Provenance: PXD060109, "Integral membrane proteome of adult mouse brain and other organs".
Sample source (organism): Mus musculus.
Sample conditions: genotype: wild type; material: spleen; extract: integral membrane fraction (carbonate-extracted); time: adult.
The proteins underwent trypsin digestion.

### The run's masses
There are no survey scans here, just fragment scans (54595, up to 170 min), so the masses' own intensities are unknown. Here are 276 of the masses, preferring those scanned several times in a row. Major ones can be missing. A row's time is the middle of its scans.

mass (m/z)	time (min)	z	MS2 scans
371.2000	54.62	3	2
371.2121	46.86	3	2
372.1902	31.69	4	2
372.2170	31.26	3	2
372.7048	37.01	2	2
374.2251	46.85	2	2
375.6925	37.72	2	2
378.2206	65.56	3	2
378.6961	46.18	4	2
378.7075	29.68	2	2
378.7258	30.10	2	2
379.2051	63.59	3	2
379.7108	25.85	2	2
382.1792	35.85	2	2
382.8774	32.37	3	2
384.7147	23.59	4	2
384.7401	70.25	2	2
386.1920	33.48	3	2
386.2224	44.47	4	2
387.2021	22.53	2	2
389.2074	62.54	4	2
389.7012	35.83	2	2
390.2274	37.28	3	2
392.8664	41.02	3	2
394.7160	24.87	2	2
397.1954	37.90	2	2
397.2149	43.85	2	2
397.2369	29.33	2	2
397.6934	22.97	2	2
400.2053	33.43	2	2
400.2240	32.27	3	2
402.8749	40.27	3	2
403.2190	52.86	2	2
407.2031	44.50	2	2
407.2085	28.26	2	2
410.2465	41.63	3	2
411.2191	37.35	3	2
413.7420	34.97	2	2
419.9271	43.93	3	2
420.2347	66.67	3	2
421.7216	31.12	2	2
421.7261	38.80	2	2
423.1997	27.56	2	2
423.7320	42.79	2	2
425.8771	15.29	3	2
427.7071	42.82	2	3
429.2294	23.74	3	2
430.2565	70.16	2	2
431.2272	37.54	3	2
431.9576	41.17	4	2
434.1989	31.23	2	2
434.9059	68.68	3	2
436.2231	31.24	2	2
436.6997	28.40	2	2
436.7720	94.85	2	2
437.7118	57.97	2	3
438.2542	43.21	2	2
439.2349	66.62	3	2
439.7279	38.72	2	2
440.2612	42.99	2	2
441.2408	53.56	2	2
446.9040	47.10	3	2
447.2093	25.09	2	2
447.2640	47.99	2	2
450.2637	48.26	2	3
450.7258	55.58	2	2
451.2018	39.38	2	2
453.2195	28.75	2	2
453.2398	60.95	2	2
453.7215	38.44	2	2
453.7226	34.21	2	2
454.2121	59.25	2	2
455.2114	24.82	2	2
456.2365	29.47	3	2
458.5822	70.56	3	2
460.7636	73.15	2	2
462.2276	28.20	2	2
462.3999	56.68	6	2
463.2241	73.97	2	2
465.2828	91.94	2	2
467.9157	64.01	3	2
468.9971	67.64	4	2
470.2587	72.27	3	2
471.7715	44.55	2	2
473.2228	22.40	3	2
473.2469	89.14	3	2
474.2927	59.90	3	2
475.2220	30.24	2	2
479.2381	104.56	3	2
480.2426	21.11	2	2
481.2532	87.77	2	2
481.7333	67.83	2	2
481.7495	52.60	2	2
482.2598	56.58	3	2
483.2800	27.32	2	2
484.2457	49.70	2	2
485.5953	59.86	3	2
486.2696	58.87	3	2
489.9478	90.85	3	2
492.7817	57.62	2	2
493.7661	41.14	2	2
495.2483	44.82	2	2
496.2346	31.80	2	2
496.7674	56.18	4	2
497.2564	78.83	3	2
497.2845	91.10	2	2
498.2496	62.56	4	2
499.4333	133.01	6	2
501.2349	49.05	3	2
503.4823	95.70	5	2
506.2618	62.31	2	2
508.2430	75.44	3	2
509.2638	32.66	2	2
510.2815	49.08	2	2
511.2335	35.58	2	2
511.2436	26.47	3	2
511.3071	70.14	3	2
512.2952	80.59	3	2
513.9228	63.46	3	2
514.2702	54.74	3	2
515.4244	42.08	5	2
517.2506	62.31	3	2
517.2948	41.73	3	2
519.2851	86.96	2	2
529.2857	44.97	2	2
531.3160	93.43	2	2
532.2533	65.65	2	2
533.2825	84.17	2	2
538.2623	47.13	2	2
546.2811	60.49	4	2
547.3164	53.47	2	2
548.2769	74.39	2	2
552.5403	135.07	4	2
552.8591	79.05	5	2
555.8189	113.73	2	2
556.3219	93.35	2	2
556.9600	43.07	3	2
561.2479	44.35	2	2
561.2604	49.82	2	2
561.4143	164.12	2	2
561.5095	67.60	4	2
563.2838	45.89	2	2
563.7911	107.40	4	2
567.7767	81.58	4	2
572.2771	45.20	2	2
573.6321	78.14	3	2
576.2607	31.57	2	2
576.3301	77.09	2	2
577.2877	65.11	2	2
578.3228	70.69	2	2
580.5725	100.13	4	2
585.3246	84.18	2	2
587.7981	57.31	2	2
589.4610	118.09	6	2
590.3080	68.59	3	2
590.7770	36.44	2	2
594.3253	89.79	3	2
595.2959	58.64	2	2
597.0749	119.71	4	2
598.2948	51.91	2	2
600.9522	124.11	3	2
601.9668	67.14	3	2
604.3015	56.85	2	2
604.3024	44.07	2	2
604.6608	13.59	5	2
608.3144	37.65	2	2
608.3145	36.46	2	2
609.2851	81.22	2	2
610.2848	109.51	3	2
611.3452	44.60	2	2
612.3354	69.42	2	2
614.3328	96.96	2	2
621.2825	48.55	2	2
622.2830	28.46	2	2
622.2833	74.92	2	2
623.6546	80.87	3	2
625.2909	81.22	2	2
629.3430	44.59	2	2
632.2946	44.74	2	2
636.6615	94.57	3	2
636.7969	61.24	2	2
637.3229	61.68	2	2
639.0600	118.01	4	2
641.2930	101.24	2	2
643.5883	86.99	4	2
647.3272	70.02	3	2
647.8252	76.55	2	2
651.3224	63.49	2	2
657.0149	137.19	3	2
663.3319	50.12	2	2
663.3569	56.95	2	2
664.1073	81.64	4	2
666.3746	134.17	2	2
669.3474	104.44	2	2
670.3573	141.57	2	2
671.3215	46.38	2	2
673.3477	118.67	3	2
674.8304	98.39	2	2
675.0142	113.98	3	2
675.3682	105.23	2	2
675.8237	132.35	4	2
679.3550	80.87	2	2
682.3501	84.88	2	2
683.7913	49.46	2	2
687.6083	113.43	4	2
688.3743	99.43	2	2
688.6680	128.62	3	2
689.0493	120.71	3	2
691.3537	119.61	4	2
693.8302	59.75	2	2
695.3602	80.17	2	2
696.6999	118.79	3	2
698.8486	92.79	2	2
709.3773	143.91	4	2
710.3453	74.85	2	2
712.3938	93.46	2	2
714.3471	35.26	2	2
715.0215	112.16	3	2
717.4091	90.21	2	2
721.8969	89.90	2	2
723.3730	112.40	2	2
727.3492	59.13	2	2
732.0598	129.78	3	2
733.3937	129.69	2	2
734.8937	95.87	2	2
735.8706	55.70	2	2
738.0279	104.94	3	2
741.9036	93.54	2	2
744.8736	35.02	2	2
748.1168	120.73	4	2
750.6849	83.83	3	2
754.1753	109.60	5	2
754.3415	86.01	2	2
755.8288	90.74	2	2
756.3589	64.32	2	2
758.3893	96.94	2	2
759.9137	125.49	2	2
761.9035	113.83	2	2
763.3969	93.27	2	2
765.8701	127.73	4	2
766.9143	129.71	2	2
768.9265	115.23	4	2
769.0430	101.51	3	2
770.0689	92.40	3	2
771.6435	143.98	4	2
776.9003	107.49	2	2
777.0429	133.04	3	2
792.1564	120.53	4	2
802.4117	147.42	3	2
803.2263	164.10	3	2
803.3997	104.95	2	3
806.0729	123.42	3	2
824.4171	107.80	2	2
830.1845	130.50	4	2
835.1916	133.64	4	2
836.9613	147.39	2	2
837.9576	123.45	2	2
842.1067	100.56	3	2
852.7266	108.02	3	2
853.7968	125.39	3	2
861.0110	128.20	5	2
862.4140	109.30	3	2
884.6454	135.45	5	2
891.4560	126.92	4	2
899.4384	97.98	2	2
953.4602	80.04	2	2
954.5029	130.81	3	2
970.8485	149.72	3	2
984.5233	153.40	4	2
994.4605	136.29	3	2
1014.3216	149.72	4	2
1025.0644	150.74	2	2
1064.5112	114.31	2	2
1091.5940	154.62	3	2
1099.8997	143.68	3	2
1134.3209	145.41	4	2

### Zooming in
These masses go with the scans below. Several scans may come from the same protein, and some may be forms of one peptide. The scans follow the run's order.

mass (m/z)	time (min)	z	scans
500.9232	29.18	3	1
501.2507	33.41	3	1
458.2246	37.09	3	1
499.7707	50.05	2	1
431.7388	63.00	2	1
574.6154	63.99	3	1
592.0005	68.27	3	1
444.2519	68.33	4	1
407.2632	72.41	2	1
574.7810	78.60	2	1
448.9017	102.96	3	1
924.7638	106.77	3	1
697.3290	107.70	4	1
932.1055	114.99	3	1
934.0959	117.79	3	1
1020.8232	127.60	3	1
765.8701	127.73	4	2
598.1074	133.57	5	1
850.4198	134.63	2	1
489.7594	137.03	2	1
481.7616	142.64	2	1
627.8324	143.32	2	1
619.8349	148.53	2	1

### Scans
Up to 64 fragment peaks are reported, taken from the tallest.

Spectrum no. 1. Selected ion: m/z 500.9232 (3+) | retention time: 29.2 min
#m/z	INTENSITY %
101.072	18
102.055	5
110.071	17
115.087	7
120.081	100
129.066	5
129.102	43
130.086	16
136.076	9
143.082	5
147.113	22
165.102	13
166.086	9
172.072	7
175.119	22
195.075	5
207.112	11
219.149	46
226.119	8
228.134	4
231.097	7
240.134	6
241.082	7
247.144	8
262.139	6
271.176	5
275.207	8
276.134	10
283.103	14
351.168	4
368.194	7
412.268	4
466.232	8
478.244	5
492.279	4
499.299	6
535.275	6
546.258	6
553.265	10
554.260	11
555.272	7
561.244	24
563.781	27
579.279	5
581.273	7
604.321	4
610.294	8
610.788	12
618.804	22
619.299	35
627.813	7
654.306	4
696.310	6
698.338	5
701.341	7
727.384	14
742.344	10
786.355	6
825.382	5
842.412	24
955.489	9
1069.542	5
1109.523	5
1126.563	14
Fragment matches:
- 101.07: immonium Q
- 110.07: immonium H
- 120.08: immonium F
- 129.10: y1-H2O
- 130.09: y1-NH3
- 147.11: y1
- 172.07: int(GN)
- 219.15: a2
- 228.13: int(NL)
- 247.14: b2
- 275.21: y2
- 276.13: int(FQ)
- 412.27: y3
- 478.24: y8(2+)
- 499.30: y4
- 535.28: y9(2+)
- 546.26: b5
- 555.27: y10-NH3(2+)
- 563.78: y10(2+)
- 618.80: y11-H2O(2+)
- 619.30: y11-NH3(2+)
- 627.81: y11(2+)
- 701.34: y12(2+)
- 727.38: y6
- 825.38: y7-NH3
- 842.41: y7
- 955.49: y8
- 1069.54: y9
- 1109.52: y10-NH3
- 1126.56: y10
First choice: VFQGNLDNNSHKK [99%]

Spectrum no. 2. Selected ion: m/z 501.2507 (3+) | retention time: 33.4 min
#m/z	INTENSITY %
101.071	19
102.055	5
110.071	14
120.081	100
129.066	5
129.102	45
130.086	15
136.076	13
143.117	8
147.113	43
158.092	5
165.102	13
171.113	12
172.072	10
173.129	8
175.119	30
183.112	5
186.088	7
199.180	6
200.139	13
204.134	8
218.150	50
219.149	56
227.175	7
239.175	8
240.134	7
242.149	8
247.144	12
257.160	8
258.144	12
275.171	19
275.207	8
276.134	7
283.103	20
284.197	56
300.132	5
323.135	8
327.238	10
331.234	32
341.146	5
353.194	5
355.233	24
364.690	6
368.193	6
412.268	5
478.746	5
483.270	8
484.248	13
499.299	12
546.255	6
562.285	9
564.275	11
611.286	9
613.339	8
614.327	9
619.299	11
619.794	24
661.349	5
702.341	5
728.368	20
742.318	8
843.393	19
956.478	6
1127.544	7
Relative to scan 1, this peptide measures about 0.98 Da heavier. Recurring here: scan 1's b2, y1, y2, y3 and y4. Shifted by that mass, divided by the ion's charge: that scan's y6 to 728.37, y7 to 843.39, y8 to 956.48, y8(2+) to 478.75, y10 to 1127.54.
Fragment matches:
- 101.07: immonium Q
- 110.07: immonium H
- 120.08: immonium F
- 129.10: y1-H2O
- 130.09: y1-NH3
- 147.11: y1
- 219.15: a2
- 247.14: b2
- 275.21: y2
- 300.13: int(QGN)
- 353.19: int(SHK)
- 364.69: y6(2+)
- 412.27: y3
- 478.75: y8(2+)
- 499.30: y4
- 564.28: y10(2+)
- 614.33: y5
- 619.30: y11-H2O(2+)
- 619.79: y11-NH3(2+)
- 728.37: y6
- 843.39: y7
- 956.48: y8
- 1127.54: y10
First choice: VFQGNLDNN(deam)SHKK [55%]; or VFQGNLDN(deam)NSHKK [45%]
These differ only in where the modification sits.

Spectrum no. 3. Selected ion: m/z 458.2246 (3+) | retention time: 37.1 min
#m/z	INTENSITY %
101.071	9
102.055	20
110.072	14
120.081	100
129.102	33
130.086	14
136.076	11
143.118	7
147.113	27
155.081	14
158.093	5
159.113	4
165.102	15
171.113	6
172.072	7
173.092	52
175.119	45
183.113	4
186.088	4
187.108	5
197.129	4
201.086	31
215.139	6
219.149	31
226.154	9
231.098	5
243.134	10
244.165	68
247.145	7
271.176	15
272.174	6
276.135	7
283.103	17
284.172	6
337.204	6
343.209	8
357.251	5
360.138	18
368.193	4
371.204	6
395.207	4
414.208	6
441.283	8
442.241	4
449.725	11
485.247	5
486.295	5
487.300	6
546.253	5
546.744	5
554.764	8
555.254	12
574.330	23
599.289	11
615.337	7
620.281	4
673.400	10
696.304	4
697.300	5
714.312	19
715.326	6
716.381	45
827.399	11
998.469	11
Compared with scan 1, this peptide measures about 128.10 Da lighter. Recurring here: that scan's b2 and y1. Moved by the same mass: that scan's y3 to 284.17 (y2 here), y4 to 371.20 (y3 here), y6 to 599.29 (y5 here), y7 to 714.31 (y6 here), y8 to 827.40 (y7 here).
Fragment matches:
- 101.07: immonium Q
- 110.07: immonium H
- 120.08: immonium F
- 129.10: y1-H2O
- 130.09: y1-NH3
- 147.11: y1
- 219.15: a2
- 247.15: b2
- 284.17: y2
- 371.20: y3
- 414.21: y7(2+)
- 485.25: y4
- 554.76: y10-H2O(2+)
- 555.25: y10-NH3(2+)
- 599.29: y5
- 696.30: y6-H2O
- 697.30: y6-NH3
- 714.31: y6
- 827.40: y7
- 998.47: y9
First choice: VFQGNLDNNSHK [99%]
Likely interfering peptide: AETEEIPK [z=2] - b2 201.09, y2 244.17, y3 357.25, y4 486.30, y5 615.34, y6 716.38

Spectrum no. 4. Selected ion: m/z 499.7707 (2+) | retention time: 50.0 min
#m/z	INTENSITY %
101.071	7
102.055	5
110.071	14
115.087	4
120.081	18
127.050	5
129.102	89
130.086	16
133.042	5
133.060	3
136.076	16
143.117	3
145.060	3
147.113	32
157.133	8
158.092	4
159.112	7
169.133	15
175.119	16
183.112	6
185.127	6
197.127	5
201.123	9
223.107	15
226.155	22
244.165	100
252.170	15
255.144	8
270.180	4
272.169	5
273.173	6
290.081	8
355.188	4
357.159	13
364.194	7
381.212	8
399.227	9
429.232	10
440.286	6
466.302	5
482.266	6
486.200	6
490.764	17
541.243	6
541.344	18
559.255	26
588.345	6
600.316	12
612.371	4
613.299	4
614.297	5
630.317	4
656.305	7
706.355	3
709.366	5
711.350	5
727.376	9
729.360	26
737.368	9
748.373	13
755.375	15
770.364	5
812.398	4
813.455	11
Fragment matches:
- 102.06: immonium E
- 129.10: y1-H2O
- 130.09: y1-NH3
- 133.04: immonium C(cam)
- 147.11: y1
- 169.13: int(PV-CO)
- 197.13: int(PV)
- 226.16: y2-H2O
- 244.17: y2
- 252.17: b2-H2O
- 270.18: b2
- 290.08: int(EC(cam))
- 357.16: int(C(cam)PV)
- 381.21: b3-H2O
- 399.23: b3
- 429.23: y7(2+)
- 440.29: y4
- 486.20: int(EC(cam)PV)
- 490.76: p-H2O(2+)
- 541.24: b4-H2O
- 559.26: b4
- 600.32: y5
- 656.31: b5
- 711.35: y6-H2O
- 727.38: a6
- 729.36: y6
- 737.37: b6-H2O
- 755.38: b6
First choice: (fo)-IKEC(cam)PVPK [90%]

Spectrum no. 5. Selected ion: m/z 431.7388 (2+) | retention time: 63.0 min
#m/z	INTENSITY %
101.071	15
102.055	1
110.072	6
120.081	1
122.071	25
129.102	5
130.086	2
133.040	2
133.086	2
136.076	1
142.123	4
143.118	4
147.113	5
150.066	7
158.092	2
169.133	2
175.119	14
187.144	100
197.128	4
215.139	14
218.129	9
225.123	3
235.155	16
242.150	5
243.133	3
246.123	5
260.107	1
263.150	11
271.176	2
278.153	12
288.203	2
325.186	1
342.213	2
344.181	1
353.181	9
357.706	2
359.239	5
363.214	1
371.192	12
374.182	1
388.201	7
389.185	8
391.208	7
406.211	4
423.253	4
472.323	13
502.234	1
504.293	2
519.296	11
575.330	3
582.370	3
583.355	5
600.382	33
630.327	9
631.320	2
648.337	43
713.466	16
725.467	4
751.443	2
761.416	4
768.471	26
Fragment matches:
- 101.07: immonium Q
- 102.06: immonium E
- 129.10: y1-H2O
- 130.09: y1-NH3
- 147.11: y1
- 187.14: a2
- 197.13: b2-H2O
- 215.14: b2
- 225.12: int(IE-H2O)
- 242.15: int(LQ)
- 243.13: int(IE)
- 260.11: int(QM)
- 278.15: y2
- 344.18: b3
- 353.18: int(ELQ-H2O)
- 371.19: int(ELQ)
- 388.20: y3-H2O
- 389.19: y3-NH3
- 406.21: y3
- 502.23: int(ELQM)
- 519.30: y4
- 630.33: y5-H2O
- 648.34: y5
- 761.42: y6
First choice: TIELQMK [99%]

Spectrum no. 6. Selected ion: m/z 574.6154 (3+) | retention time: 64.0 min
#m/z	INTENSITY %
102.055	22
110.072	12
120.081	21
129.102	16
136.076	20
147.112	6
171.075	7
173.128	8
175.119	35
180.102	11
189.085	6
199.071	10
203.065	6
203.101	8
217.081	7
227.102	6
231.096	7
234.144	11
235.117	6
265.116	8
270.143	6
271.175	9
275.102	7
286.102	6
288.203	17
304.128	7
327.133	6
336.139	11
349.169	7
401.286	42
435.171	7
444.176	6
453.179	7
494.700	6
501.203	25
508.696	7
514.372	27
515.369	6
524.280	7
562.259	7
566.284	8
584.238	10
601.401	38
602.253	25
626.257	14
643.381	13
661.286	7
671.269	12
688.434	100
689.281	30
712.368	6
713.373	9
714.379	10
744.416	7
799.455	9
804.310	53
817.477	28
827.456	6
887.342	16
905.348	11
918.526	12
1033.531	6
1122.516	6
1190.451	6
Fragment matches:
- 102.06: immonium E
- 171.08: int(TS-H2O)
- 175.12: y1
- 189.09: int(TS)
- 199.07: int(DT-H2O)
- 203.07: int(SD)
- 203.10: int(TE-CO)
- 217.08: int(DT)
- 231.10: int(TE)
- 271.18: y2-NH3
- 288.20: y2
- 336.14: b7-H2O(2+)
- 401.29: y3
- 444.18: b9-H2O(2+)
- 453.18: b9(2+)
- 501.20: b5
- 508.70: b10-H2O(2+)
- 514.37: y4
- 584.24: b6-H2O
- 601.40: y5
- 602.25: b6
- 661.29: b13(2+)
- 671.27: b7-H2O
- 688.43: y6
- 689.28: b7
- 804.31: b8
- 817.48: y7
- 887.34: b9-H2O
- 905.35: b9
- 918.53: y8
- 1190.45: b12-H2O
First choice: DRGGDTSDTESSIIIR [99%]

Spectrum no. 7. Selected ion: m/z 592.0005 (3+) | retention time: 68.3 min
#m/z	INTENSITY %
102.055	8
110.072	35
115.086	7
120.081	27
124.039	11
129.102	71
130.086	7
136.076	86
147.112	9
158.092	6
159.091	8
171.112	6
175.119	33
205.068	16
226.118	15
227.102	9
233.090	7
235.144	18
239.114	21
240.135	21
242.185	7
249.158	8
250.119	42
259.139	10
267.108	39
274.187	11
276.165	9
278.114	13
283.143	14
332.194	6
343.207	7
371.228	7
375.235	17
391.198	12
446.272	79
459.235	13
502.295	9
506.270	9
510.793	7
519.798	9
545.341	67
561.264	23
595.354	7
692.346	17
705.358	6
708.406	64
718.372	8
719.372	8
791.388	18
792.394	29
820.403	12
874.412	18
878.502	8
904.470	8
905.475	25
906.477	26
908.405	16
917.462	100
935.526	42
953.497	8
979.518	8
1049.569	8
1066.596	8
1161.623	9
Fragment matches:
- 102.06: a1
- 136.08: immonium Y
- 158.09: y1-NH3
- 175.12: y1
- 240.14: b2-H2O
- 259.14: y2-NH3
- 276.17: y2
- 371.23: b3
- 375.24: y3
- 391.20: int(GGLY)
- 446.27: y4
- 545.34: y5
- 595.35: b5-H2O
- 708.41: y6
- 878.50: y8
- 935.53: y9
- 953.50: b9
- 1049.57: b10-NH3
- 1066.60: b10
- 1161.62: y11
First choice: EKIKNPEGGLYVAVTR [99%]

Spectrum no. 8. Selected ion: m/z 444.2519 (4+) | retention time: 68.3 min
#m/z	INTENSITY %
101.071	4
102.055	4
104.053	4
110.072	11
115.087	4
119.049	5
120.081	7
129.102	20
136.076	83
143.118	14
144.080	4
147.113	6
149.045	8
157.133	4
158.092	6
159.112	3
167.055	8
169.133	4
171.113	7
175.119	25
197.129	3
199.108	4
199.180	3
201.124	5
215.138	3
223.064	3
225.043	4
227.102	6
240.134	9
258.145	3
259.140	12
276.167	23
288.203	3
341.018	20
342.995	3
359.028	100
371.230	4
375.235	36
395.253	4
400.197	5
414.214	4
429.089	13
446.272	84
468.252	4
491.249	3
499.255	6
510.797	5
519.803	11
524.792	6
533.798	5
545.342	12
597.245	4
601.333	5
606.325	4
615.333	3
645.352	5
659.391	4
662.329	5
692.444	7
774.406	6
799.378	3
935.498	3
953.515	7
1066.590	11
The same neutral mass as scan 7, at another charge and at about the same time. The peaks in common include scan 7's b3, b10, y1, y2, y3, y4 and y5.
Fragment matches:
- 102.06: a1
- 136.08: immonium Y
- 143.12: int(GL-CO)
- 158.09: y1-NH3
- 171.11: int(GL)
- 175.12: y1
- 199.11: int(PE-CO)
- 201.12: int(VT)
- 227.10: int(PE)
- 240.13: b2-H2O
- 258.15: b2
- 259.14: y2-NH3
- 276.17: y2
- 371.23: b3
- 375.24: y3
- 446.27: y4
- 468.25: b9-H2O(2+)
- 524.79: b10-H2O(2+)
- 533.80: b10(2+)
- 545.34: y5
- 606.33: b11-H2O(2+)
- 615.33: b11(2+)
- 935.50: b9-H2O
- 1066.59: b10
First choice: EKIKNPEGGLYVAVTR [99%]

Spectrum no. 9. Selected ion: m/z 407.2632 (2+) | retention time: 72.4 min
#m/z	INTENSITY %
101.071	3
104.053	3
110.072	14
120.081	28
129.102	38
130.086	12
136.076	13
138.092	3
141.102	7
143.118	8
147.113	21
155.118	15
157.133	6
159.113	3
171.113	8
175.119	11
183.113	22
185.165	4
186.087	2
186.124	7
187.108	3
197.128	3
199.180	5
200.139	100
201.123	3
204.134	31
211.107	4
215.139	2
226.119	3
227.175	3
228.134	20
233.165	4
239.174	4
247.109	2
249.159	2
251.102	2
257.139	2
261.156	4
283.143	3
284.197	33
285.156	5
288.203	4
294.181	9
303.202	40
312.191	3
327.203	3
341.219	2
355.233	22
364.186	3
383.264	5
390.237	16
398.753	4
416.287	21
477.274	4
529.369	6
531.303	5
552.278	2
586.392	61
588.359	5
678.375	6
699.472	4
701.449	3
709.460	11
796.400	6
Fragment matches:
- 129.10: y1-H2O
- 130.09: y1-NH3
- 143.12: int(LG-CO)
- 147.11: y1
- 171.11: int(LG)
- 186.12: y2-H2O
- 187.11: y2-NH3
- 199.18: int(II-CO)
- 200.14: a2
- 204.13: y2
- 211.11: b2-NH3
- 227.18: int(II)
- 228.13: b2
- 284.20: int(LGI)
- 285.16: b3
- 303.20: y3
- 383.26: int(GIIV)
- 398.75: p-NH3(2+)
- 416.29: y4
- 529.37: y5
- 586.39: y6
- 699.47: y7
First choice: NLGIIVGK [99%]

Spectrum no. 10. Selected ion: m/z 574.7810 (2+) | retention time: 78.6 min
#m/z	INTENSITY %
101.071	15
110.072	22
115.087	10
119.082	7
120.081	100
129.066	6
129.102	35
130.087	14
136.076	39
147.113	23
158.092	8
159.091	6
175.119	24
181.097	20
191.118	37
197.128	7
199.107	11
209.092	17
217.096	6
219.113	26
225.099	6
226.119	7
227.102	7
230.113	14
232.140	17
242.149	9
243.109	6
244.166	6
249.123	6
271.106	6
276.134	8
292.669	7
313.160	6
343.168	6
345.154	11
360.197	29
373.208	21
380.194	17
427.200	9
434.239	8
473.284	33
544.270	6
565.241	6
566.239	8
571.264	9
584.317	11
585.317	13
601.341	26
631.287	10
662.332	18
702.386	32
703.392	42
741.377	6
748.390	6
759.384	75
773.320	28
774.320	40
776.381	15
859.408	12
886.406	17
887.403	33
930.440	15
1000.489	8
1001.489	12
Fragment matches:
- 120.08: immonium F
- 129.10: y1-H2O
- 130.09: y1-NH3
- 147.11: y1
- 159.09: immonium W
- 191.12: a2
- 219.11: b2
- 243.11: int(AGN)
- 276.13: b3
- 380.19: y6(2+)
- 427.20: int(PPMT)
- 434.24: y3
- 662.33: y5
- 741.38: y6-H2O
- 759.38: y6
- 930.44: y8
- 1001.49: y9
First choice: FAGNPPMTWK [99%]
Likely interfering peptide: EPPQHSDLLTQIQGR [z=3] - y1 175.12, b2 227.10, y2 232.14, y3 360.20, y4 473.28, y5 601.34, y6 702.39

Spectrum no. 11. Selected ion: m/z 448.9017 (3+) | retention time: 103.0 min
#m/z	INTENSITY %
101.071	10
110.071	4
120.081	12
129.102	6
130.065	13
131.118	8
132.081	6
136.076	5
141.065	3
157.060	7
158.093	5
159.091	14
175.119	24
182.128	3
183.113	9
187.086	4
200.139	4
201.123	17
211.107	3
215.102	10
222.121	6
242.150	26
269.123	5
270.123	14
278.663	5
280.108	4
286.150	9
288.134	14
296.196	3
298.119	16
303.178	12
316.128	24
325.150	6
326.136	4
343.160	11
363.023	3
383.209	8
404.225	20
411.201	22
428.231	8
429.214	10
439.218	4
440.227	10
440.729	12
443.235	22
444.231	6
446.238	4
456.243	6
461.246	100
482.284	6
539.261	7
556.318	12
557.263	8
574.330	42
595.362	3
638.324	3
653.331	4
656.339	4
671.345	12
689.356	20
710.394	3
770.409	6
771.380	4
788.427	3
Fragment matches:
- 101.07: immonium Q
- 158.09: y1-NH3
- 159.09: immonium W
- 175.12: y1
- 215.10: int(VD)
- 222.12: y4-H2O(2+)
- 242.15: int(LQ)
- 278.66: y5-H2O(2+)
- 286.15: y2-NH3
- 288.13: a2
- 298.12: b2-H2O
- 303.18: y2
- 316.13: b2
- 343.16: int(QVD)
- 404.23: y3
- 411.20: b3-H2O
- 428.23: int(WLQ)
- 429.21: b3
- 443.24: y4-H2O
- 456.24: int(LQVD)
- 461.25: y4
- 539.26: b4-H2O
- 556.32: y5-H2O
- 574.33: y5
- 638.32: b5-H2O
- 656.34: b5
- 671.35: y6-H2O
- 689.36: y6
- 770.41: y7-H2O
- 788.43: y7
First choice: EWLQVDLGTQR [99%]

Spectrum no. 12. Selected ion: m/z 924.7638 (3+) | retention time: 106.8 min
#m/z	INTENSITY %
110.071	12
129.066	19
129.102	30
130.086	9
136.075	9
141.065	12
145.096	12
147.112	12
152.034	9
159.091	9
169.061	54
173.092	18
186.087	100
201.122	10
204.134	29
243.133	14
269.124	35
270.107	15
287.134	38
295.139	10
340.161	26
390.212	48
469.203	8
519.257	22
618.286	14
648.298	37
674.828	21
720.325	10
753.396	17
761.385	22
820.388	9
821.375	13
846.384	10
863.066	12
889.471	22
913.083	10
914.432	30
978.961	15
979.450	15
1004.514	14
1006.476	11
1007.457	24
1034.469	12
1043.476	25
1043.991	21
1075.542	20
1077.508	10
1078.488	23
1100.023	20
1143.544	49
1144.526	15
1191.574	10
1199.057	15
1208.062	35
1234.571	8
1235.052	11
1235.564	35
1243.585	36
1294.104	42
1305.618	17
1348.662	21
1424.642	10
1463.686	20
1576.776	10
Fragment matches:
- 110.07: immonium H
- 129.10: y1-H2O
- 130.09: y1-NH3
- 145.10: int(TA-CO)
- 147.11: y1
- 159.09: immonium W
- 169.06: b2-NH3
- 173.09: int(TA)
- 186.09: b2
- 201.12: int(SL)
- 204.13: y2
- 243.13: int(LE)
- 269.12: b3-H2O
- 270.11: b3-NH3
- 287.13: b3
- 340.16: b4-H2O
- 390.21: y3
- 469.20: b5-H2O
- 519.26: y4
- 618.29: y10(2+)
- 648.30: y5
- 674.83: y11(2+)
- 761.39: y6
- 863.07: y22(3+)
- 889.47: y7
- 914.43: y15(2+)
- 978.96: y16(2+)
- 1004.51: y8
- 1034.47: y17-H2O(2+)
- 1043.48: y17(2+)
- 1075.54: y9
- 1100.02: y18(2+)
- 1143.54: y19(2+)
- 1199.06: y20-H2O(2+)
- 1208.06: y20(2+)
- 1234.57: y21-H2O(2+)
- 1235.05: y21-NH3(2+)
- 1235.56: y10
- 1243.59: y21(2+)
- 1294.10: y22(2+)
- 1348.66: y11
- 1424.64: b13
- 1463.69: y12
- 1576.78: y13
First choice: GQTAESLEEHNLDIC(cam)ADKIEEWGK [99%]

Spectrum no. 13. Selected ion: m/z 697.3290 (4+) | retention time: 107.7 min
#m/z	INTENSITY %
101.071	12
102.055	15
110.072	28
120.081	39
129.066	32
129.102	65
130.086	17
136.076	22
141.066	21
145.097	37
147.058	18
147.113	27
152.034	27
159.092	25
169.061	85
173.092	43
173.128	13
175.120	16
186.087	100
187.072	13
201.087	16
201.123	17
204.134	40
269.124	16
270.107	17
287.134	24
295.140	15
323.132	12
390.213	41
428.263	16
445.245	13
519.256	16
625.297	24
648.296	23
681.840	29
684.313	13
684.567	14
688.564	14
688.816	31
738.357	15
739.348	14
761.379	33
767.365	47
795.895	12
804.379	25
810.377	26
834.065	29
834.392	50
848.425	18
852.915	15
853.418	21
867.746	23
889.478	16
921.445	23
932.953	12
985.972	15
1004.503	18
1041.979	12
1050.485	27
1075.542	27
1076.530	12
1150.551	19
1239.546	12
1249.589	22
Relative to scan 12, the neutral mass is about 14.02 Da heavier. Shared peaks include that scan's y2, y3, y4, y5, y6, y7, y8 and y9. Moved by the same mass, divided by the ion's charge: scan 12's y10 to 1249.59, y10(2+) to 625.30, y11(2+) to 681.84, y15(2+) to 921.45, y16(2+) to 985.97.
Fragment matches:
- 101.07: immonium Q
- 102.06: immonium E
- 110.07: immonium H
- 129.10: y1-H2O
- 130.09: y1-NH3
- 145.10: int(TA-CO)
- 147.11: y1
- 159.09: immonium W
- 169.06: b2-NH3
- 173.09: int(TA)
- 173.13: int(SL-CO)
- 186.09: b2
- 187.07: int(AD)
- 201.09: int(AE)
- 201.12: int(SL)
- 204.13: y2
- 269.12: b3-H2O
- 270.11: b3-NH3
- 287.13: b3
- 390.21: y3
- 445.25: y7(2+)
- 519.26: y4
- 625.30: y10(2+)
- 648.30: y5
- 681.84: y11(2+)
- 738.36: y18(3+)
- 739.35: y12(2+)
- 761.38: y6
- 767.37: y19(3+)
- 795.90: y13(2+)
- 810.38: y20(3+)
- 834.07: y21(3+)
- 834.39: y21(3+) isotope
- 852.92: y14(2+)
- 853.42: y14(2+) isotope
- 867.75: y22(3+)
- 889.48: y7
- 921.45: y15(2+)
- 985.97: y16(2+)
- 1004.50: y8
- 1041.98: y17-NH3(2+)
- 1050.49: y17(2+)
- 1075.54: y9
- 1150.55: y19(2+)
- 1249.59: y10
First choice: GQTAESLEEHNLDIC(pam)ADKIEEWGK [90%]

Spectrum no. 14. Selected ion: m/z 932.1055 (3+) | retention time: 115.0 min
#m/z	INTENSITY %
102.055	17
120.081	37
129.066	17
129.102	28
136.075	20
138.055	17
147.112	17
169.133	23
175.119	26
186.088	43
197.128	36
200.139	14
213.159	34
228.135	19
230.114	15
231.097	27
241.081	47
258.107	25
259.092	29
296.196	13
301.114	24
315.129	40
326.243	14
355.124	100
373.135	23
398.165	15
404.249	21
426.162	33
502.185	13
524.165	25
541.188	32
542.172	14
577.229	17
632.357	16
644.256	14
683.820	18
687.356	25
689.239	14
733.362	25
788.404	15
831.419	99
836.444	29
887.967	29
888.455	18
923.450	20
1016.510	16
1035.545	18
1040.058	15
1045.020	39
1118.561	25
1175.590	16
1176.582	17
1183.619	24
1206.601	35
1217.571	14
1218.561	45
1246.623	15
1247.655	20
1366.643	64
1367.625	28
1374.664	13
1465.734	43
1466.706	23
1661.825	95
Fragment matches:
- 102.06: a1
- 120.08: immonium F
- 129.07: int(GA)
- 129.10: y1-H2O
- 147.11: y1
- 169.13: int(PV-CO)
- 186.09: int(NA)
- 197.13: int(PV)
- 231.10: a2
- 241.08: b2-H2O
- 258.11: int(GAE)
- 259.09: b2
- 296.20: int(PVV)
- 301.11: int(NAD)
- 315.13: int(ENA)
- 355.12: b3-H2O
- 373.14: b3
- 404.25: y3
- 426.16: b4-H2O
- 541.19: b5-H2O
- 542.17: b5-NH3
- 632.36: y5
- 683.82: y12(2+)
- 689.24: b6-NH3
- 733.36: y13(2+)
- 831.42: y15(2+)
- 836.44: y7
- 887.97: y16(2+)
- 1016.51: y19(2+)
- 1035.55: y9
- 1045.02: y20(2+)
- 1118.56: y21(2+)
- 1206.60: y11
- 1366.64: y12
- 1661.83: y15
First choice: EENADFGGAELPVVC(cam)GNAQGFLDKEK [99%]

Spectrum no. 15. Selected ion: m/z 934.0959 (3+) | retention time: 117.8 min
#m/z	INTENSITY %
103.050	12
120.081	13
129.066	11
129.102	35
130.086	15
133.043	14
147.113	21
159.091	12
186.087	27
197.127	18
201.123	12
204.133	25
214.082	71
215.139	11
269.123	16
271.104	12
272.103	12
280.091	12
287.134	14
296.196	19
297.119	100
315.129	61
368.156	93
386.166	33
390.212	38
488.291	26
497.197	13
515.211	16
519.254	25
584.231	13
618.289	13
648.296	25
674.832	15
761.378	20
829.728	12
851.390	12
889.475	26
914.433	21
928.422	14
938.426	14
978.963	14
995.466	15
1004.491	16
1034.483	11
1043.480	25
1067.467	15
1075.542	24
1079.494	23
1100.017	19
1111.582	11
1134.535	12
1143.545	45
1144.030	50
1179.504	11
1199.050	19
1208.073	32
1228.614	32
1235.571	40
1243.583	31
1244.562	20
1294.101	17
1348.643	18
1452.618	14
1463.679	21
Relative to scan 12, the neutral mass is about 28.00 Da heavier. Shared peaks include scan 12's y15(2+), y16(2+), y17(2+), y18(2+), y19(2+), y20(2+), y21(2+) and y22(2+). Moved by the same mass: that scan's b2 to 214.08, b3 to 315.13, b13 to 1452.62.
Fragment matches:
- 129.10: y1-H2O
- 130.09: y1-NH3
- 133.04: immonium C(cam)
- 147.11: y1
- 159.09: immonium W
- 186.09: a2
- 201.12: int(SL)
- 204.13: y2
- 214.08: b2
- 287.13: a3
- 297.12: b3-H2O
- 315.13: b3
- 368.16: b4-H2O
- 386.17: b4
- 390.21: y3
- 497.20: b5-H2O
- 515.21: b5
- 519.25: y4
- 584.23: b6-H2O
- 618.29: y10(2+)
- 648.30: y5
- 674.83: y11(2+)
- 761.38: y6
- 889.48: y7
- 914.43: y15(2+)
- 928.42: p-NH3(3+)
- 978.96: y16(2+)
- 1004.49: y8
- 1034.48: y17-H2O(2+)
- 1043.48: y17(2+)
- 1075.54: y9
- 1100.02: y18(2+)
- 1134.54: y19-H2O(2+)
- 1143.55: y19(2+)
- 1199.05: y20-H2O(2+)
- 1208.07: y20(2+)
- 1235.57: y10
- 1243.58: y21(2+)
- 1294.10: y22(2+)
- 1348.64: y11
- 1452.62: b13
- 1463.68: y12
First choice: (fo)-GQTAESLEEHNLDIC(cam)ADKIEEWGK [85%]

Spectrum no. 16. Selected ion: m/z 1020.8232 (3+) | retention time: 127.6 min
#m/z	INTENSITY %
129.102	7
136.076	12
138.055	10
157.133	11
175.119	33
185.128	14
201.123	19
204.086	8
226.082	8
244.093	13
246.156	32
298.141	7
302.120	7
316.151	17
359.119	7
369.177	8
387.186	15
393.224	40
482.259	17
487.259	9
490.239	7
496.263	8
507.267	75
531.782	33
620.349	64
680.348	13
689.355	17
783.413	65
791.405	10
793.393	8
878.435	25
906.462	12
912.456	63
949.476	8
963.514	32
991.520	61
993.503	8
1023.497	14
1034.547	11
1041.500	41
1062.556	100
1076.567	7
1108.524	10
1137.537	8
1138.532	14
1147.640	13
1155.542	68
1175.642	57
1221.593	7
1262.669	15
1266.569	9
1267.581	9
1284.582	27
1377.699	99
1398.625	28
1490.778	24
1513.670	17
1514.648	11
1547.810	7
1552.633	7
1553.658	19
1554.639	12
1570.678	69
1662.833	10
Fragment matches:
- 129.10: a2
- 136.08: immonium Y
- 157.13: int(IA-CO)
- 175.12: y1
- 185.13: int(IA)
- 201.12: int(IS)
- 226.08: int(NE-H2O)
- 244.09: int(NE)
- 246.16: y2
- 298.14: int(ISD-H2O)
- 316.15: int(ISD)
- 359.12: int(DNE)
- 387.19: int(ALSD)
- 393.22: y3
- 487.26: b9-H2O(2+)
- 490.24: y4-NH3
- 496.26: b9(2+)
- 507.27: y4
- 531.78: b10(2+)
- 620.35: y5
- 680.35: b13-H2O(2+)
- 689.36: b13(2+)
- 783.41: y6
- 791.41: b7
- 878.44: b8
- 912.46: y7
- 991.52: b9
- 1023.50: y8-H2O
- 1041.50: y8
- 1062.56: b10
- 1137.54: y9-H2O
- 1147.64: a11
- 1155.54: y9
- 1175.64: b11
- 1262.67: b12
- 1266.57: y10-H2O
- 1267.58: y10-H2O isotope
- 1284.58: y10
- 1377.70: b13
- 1398.63: y11
- 1490.78: b14
- 1547.81: b15
- 1553.66: y13-NH3
- 1570.68: y13
- 1662.83: b16
First choice: VGISDRYSIALSDIGDNENEEYLNFAR [99%]

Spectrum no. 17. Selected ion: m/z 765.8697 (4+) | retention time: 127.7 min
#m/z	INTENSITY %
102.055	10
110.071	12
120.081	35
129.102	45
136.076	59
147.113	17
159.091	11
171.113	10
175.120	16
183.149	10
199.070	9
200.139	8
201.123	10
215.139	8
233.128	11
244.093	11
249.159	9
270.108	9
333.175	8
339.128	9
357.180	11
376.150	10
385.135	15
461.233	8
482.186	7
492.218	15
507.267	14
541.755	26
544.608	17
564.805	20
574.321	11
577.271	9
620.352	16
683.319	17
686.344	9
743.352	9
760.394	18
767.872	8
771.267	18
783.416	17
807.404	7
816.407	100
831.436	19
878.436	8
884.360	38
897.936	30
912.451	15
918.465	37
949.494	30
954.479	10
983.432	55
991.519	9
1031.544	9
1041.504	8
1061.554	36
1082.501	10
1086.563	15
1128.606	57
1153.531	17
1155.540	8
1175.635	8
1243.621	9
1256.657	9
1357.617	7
Same neutral mass as scan 16, at another charge and at about the same time. The peaks in common include scan 16's b11, y1, y4, y5, y6, y7, y8 and y9.
Fragment matches:
- 102.06: immonium E
- 120.08: immonium F
- 129.10: a2
- 136.08: immonium Y
- 175.12: y1
- 507.27: y4
- 620.35: y5
- 783.42: y6
- 878.44: b8
- 912.45: y7
- 991.52: b9
- 1041.50: y8
- 1155.54: y9
- 1175.64: b11
First choice: VGISDRYSIALSDIGDNENEEYLNFAR [90%]
Likely interfering peptide: DPEEQGDIVVALYPYDGIHPDDLSFKK [z=4] - y1 147.11, b8 884.36, y8 949.49, b9 983.43, b10 1082.50, y9 1086.56, b11 1153.53, y11 1256.66

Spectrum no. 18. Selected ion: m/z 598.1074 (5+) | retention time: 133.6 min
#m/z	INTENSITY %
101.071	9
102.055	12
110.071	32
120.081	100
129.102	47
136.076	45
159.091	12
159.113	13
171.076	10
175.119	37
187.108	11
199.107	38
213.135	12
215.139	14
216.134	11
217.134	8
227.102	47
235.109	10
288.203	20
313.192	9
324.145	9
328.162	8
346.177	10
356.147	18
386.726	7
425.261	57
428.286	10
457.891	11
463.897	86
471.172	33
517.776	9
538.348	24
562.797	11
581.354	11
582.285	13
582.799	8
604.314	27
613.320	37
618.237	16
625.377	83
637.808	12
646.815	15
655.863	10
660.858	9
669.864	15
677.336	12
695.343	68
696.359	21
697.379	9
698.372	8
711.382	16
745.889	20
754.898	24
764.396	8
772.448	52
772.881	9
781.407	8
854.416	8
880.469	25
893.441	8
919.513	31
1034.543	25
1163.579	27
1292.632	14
Fragment matches:
- 102.06: immonium E
- 110.07: immonium H
- 120.08: immonium F
- 159.09: immonium W
- 159.11: a2
- 175.12: y1
- 187.11: b2
- 199.11: int(PE-CO)
- 213.14: y3(2+)
- 215.14: int(TL)
- 216.13: int(SK)
- 227.10: int(PE)
- 235.11: int(FS)
- 288.20: y2
- 313.19: y5(2+)
- 324.15: int(WH)
- 346.18: int(PFT)
- 356.15: int(PEE)
- 386.73: y6(2+)
- 425.26: y3
- 428.29: b4
- 463.90: y11(3+)
- 471.17: int(PEED)
- 517.78: y8(2+)
- 538.35: y4
- 562.80: b9(2+)
- 604.31: b10-H2O(2+)
- 613.32: b10(2+)
- 618.24: int(PEEDF)
- 625.38: y5
- 637.81: y10-H2O(2+)
- 646.82: y10(2+)
- 660.86: b11-H2O(2+)
- 669.86: b11(2+)
- 695.34: y11(2+)
- 711.38: b12-H2O(2+)
- 754.90: b13-H2O(2+)
- 772.45: y6
- 880.47: b7
- 919.51: y7
- 1034.54: y8
- 1163.58: y9
- 1292.63: y10
First choice: VSKLEWHPFTLTSAPEEDFFSIHIR [99%]

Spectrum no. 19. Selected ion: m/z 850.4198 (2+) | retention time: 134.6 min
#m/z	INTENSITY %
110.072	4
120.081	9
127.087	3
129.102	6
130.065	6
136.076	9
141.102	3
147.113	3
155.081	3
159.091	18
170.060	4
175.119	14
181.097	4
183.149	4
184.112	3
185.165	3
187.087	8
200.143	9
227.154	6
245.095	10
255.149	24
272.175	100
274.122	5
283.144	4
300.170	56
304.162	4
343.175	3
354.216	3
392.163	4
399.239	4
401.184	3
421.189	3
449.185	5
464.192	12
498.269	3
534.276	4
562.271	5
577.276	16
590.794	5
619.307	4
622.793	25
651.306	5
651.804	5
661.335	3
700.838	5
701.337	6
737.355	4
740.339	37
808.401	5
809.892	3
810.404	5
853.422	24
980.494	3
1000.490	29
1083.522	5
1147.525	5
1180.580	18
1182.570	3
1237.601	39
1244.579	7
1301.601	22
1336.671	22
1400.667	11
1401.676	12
Fragment matches:
- 120.08: immonium F
- 127.09: int(GP-CO)
- 136.08: immonium Y
- 155.08: int(GP)
- 159.09: immonium W
- 175.12: y1
- 245.10: int(PM(ox))
- 272.18: a2
- 274.12: int(LC(cam))
- 300.17: b2
- 304.16: y2
- 392.16: int(PM(ox)F)
- 399.24: b3
- 401.18: int(VGPM(ox))
- 449.19: int(GPM(ox)F)
- 464.19: y3
- 577.28: y4
- 590.79: y9-CH4SO(2+)
- 619.31: y10-CH4SO(2+)
- 622.79: y9(2+)
- 651.31: y10(2+)
- 651.80: y10(2+) isotope
- 700.84: y11(2+)
- 701.34: y11(2+) isotope
- 740.34: y5
- 853.42: y6
- 1000.49: y7
- 1083.52: y8-CH4SO
- 1147.53: y8
- 1180.58: y9-CH4SO
- 1237.60: y10-CH4SO
- 1244.58: y9
- 1301.60: y10
- 1336.67: y11-CH4SO
- 1400.67: y11
- 1401.68: y11 isotope
First choice: WIVGPM(ox)FLYLC(cam)ER [99%]

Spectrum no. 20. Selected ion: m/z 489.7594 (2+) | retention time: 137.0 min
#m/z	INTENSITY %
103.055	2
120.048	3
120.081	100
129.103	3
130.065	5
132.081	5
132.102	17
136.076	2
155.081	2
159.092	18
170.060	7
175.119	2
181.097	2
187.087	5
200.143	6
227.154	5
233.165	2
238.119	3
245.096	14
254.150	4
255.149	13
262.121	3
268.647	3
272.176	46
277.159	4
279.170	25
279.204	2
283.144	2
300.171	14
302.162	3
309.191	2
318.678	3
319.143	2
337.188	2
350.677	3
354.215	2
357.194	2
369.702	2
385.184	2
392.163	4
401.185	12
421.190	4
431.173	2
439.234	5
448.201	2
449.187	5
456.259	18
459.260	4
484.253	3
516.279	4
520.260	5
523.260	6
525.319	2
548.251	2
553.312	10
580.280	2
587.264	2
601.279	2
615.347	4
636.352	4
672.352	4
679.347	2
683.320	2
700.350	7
Against scan 19, this peptide measures about 721.32 Da lighter. The peaks in common include scan 19's b2. Moved by the same mass: scan 19's y6 to 132.10 (y1 here), y7 to 279.17 (y2 here), y9 to 523.26 (y4 here), y10 to 580.28 (y5 here), y11 to 679.35 (y6 here).
Fragment matches:
- 120.08: immonium F
- 132.10: y1
- 155.08: int(GP)
- 159.09: immonium W
- 245.10: int(PM(ox))
- 254.15: int(VGP)
- 272.18: a2
- 279.17: y2
- 300.17: b2
- 392.16: int(PM(ox)F)
- 401.19: int(VGPM(ox))
- 449.19: int(GPM(ox)F)
- 456.26: b4
- 459.26: y4-CH4SO
- 516.28: y5-CH4SO
- 523.26: y4
- 525.32: a5
- 553.31: b5
- 580.28: y5
- 615.35: y6-CH4SO
- 636.35: b6-CH4SO
- 672.35: a6
- 679.35: y6
- 700.35: b6
First choice: WIVGPM(ox)FL [95%]

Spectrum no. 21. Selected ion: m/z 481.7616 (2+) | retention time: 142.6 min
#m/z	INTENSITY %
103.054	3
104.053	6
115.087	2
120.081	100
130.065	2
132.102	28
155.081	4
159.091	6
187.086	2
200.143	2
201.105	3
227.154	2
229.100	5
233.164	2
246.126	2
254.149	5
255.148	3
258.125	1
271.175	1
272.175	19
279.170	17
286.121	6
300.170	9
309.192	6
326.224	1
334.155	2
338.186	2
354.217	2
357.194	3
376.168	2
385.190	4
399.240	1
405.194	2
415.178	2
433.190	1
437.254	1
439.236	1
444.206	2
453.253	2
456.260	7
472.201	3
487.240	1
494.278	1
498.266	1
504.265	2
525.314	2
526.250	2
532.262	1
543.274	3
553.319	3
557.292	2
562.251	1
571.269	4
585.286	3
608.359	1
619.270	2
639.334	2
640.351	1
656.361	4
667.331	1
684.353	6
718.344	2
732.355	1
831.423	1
Relative to scan 20, this peptide measures about 16.00 Da lighter. The peaks in common include that scan's b2, b4, y1 and y2. Moved by the same mass: scan 20's b6 to 684.35.
Fragment matches:
- 104.05: immonium M
- 120.08: immonium F
- 132.10: y1
- 155.08: int(GP)
- 159.09: immonium W
- 201.11: int(PM-CO)
- 229.10: int(PM)
- 254.15: int(VGP)
- 272.18: a2
- 279.17: y2
- 286.12: int(GPM)
- 300.17: b2
- 376.17: int(PMF)
- 385.19: int(VGPM)
- 399.24: b3
- 433.19: int(GPMF)
- 456.26: b4
- 656.36: a6
- 684.35: b6
- 831.42: b7
First choice: WIVGPMFL [99%]

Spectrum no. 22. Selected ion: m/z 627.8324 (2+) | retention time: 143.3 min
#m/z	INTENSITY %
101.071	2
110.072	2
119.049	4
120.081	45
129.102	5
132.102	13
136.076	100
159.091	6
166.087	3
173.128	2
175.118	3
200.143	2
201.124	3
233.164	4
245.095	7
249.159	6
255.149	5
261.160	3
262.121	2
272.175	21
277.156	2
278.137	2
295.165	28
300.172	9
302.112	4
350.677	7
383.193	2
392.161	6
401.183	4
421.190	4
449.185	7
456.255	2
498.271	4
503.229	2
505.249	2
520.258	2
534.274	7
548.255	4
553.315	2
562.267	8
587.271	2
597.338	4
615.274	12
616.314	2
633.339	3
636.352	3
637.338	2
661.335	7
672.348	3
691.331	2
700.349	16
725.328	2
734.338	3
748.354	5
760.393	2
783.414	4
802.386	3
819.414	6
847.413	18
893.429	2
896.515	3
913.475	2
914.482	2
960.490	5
Relative to scan 20, this peptide measures about 276.15 Da heavier. Shared peaks include scan 20's b2, b4, b5, b6 and y1.
Fragment matches:
- 120.08: immonium F
- 132.10: y1
- 136.08: immonium Y
- 159.09: immonium W
- 233.16: int(FL-CO)
- 245.10: int(PM(ox))
- 261.16: int(FL)
- 272.18: a2
- 277.16: y2-H2O
- 295.17: y2
- 300.17: b2
- 392.16: int(PM(ox)F)
- 401.18: int(VGPM(ox))
- 449.19: int(GPM(ox)F)
- 456.26: b4
- 505.25: int(PM(ox)FL)
- 553.32: b5
- 636.35: b6-CH4SO
- 700.35: b6
- 783.41: b7-CH4SO
- 847.41: b7
- 960.49: b8
First choice: WIVGPM(ox)FLYL [85%]; or WIVGP(ox)MFLYL [10%]
These differ only in where the modification sits.

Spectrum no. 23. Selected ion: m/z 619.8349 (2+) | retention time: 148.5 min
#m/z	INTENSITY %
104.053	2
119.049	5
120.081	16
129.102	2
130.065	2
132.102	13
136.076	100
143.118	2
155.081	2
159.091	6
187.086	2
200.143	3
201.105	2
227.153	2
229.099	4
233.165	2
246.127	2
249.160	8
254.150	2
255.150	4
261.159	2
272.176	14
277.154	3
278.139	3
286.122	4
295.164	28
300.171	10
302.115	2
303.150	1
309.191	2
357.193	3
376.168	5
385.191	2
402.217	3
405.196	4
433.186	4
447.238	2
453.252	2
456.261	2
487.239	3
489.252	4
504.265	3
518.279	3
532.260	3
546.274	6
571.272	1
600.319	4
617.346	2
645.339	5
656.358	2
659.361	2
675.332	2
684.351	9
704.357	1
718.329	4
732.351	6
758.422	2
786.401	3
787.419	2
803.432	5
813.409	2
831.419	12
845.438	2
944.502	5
Relative to scan 22, this peptide measures about 16.00 Da lighter. Recurring here: scan 22's b2, b4, y1 and y2. Shifted by that mass: scan 22's b6 to 684.35, b7 to 831.42, b8 to 944.50.
Fragment matches:
- 104.05: immonium M
- 120.08: immonium F
- 132.10: y1
- 136.08: immonium Y
- 155.08: int(GP)
- 159.09: immonium W
- 201.11: int(PM-CO)
- 229.10: int(PM)
- 233.17: int(FL-CO)
- 254.15: int(VGP)
- 261.16: int(FL)
- 272.18: a2
- 277.15: y2-H2O
- 286.12: int(GPM)
- 295.16: y2
- 300.17: b2
- 376.17: int(PMF)
- 385.19: int(VGPM)
- 433.19: int(GPMF)
- 456.26: b4
- 489.25: int(PMFL)
- 656.36: a6
- 684.35: b6
- 813.41: b7-H2O
- 831.42: b7
- 944.50: b8
First choice: WIVGPMFLYL [99%]

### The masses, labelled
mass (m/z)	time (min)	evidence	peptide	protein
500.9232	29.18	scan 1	VFQGNLDNNSHKK	Mfge8
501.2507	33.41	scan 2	VFQGNLDNN(deam)SHKK (site uncertain)	Mfge8
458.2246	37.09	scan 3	VFQGNLDNNSHK	Mfge8
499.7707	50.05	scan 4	(fo)-IKEC(cam)PVPK	Cybb
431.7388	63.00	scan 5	TIELQMK	Cybb
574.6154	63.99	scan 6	DRGGDTSDTESSIIIR	Sp100
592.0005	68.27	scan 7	EKIKNPEGGLYVAVTR	Cybb
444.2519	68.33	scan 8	EKIKNPEGGLYVAVTR	Cybb
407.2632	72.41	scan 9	NLGIIVGK	Sp100
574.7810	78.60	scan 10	FAGNPPMTWK	Cybb
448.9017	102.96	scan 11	EWLQVDLGTQR	Mfge8
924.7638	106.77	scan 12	GQTAESLEEHNLDIC(cam)ADKIEEWGK	Cybb
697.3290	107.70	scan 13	GQTAESLEEHNLDIC(pam)ADKIEEWGK	Cybb
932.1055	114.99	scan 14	EENADFGGAELPVVC(cam)GNAQGFLDKEK	Sp100
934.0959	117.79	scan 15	(fo)-GQTAESLEEHNLDIC(cam)ADKIEEWGK	Cybb
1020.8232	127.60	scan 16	VGISDRYSIALSDIGDNENEEYLNFAR	Cybb
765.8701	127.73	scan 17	VGISDRYSIALSDIGDNENEEYLNFAR	Cybb
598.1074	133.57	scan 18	VSKLEWHPFTLTSAPEEDFFSIHIR	Cybb
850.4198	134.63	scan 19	WIVGPM(ox)FLYLC(cam)ER	Cybb
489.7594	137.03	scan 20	WIVGPM(ox)FL	Cybb
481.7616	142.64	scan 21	WIVGPMFL	Cybb
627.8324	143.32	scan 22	WIVGPM(ox)FLYL (site uncertain)	Cybb
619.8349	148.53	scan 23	WIVGPMFLYL	Cybb

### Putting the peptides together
- Scans 1, 2, 3 and 11: 3 peptides of Lactadherin (Mfge8, P21956). These scans cover residues 365-375 and 419-431 of its 463 residues.
- Scans 4, 5, 7, 8, 10, 12, 13, 15, 16, 17, 18, 19, 20, 21, 22 and 23: 10 peptides of NADPH oxidase 2 (Cybb, Q61093). These scans cover residues 131-173, 230-284, 307-313 and 332-356 of its 570 residues.
- Scans 6, 9 and 14: 3 peptides of Nuclear antigen Sp100 (Sp100, Q8C405). These scans cover residues 308-323, 378-403 and 555-562 of its 591 residues.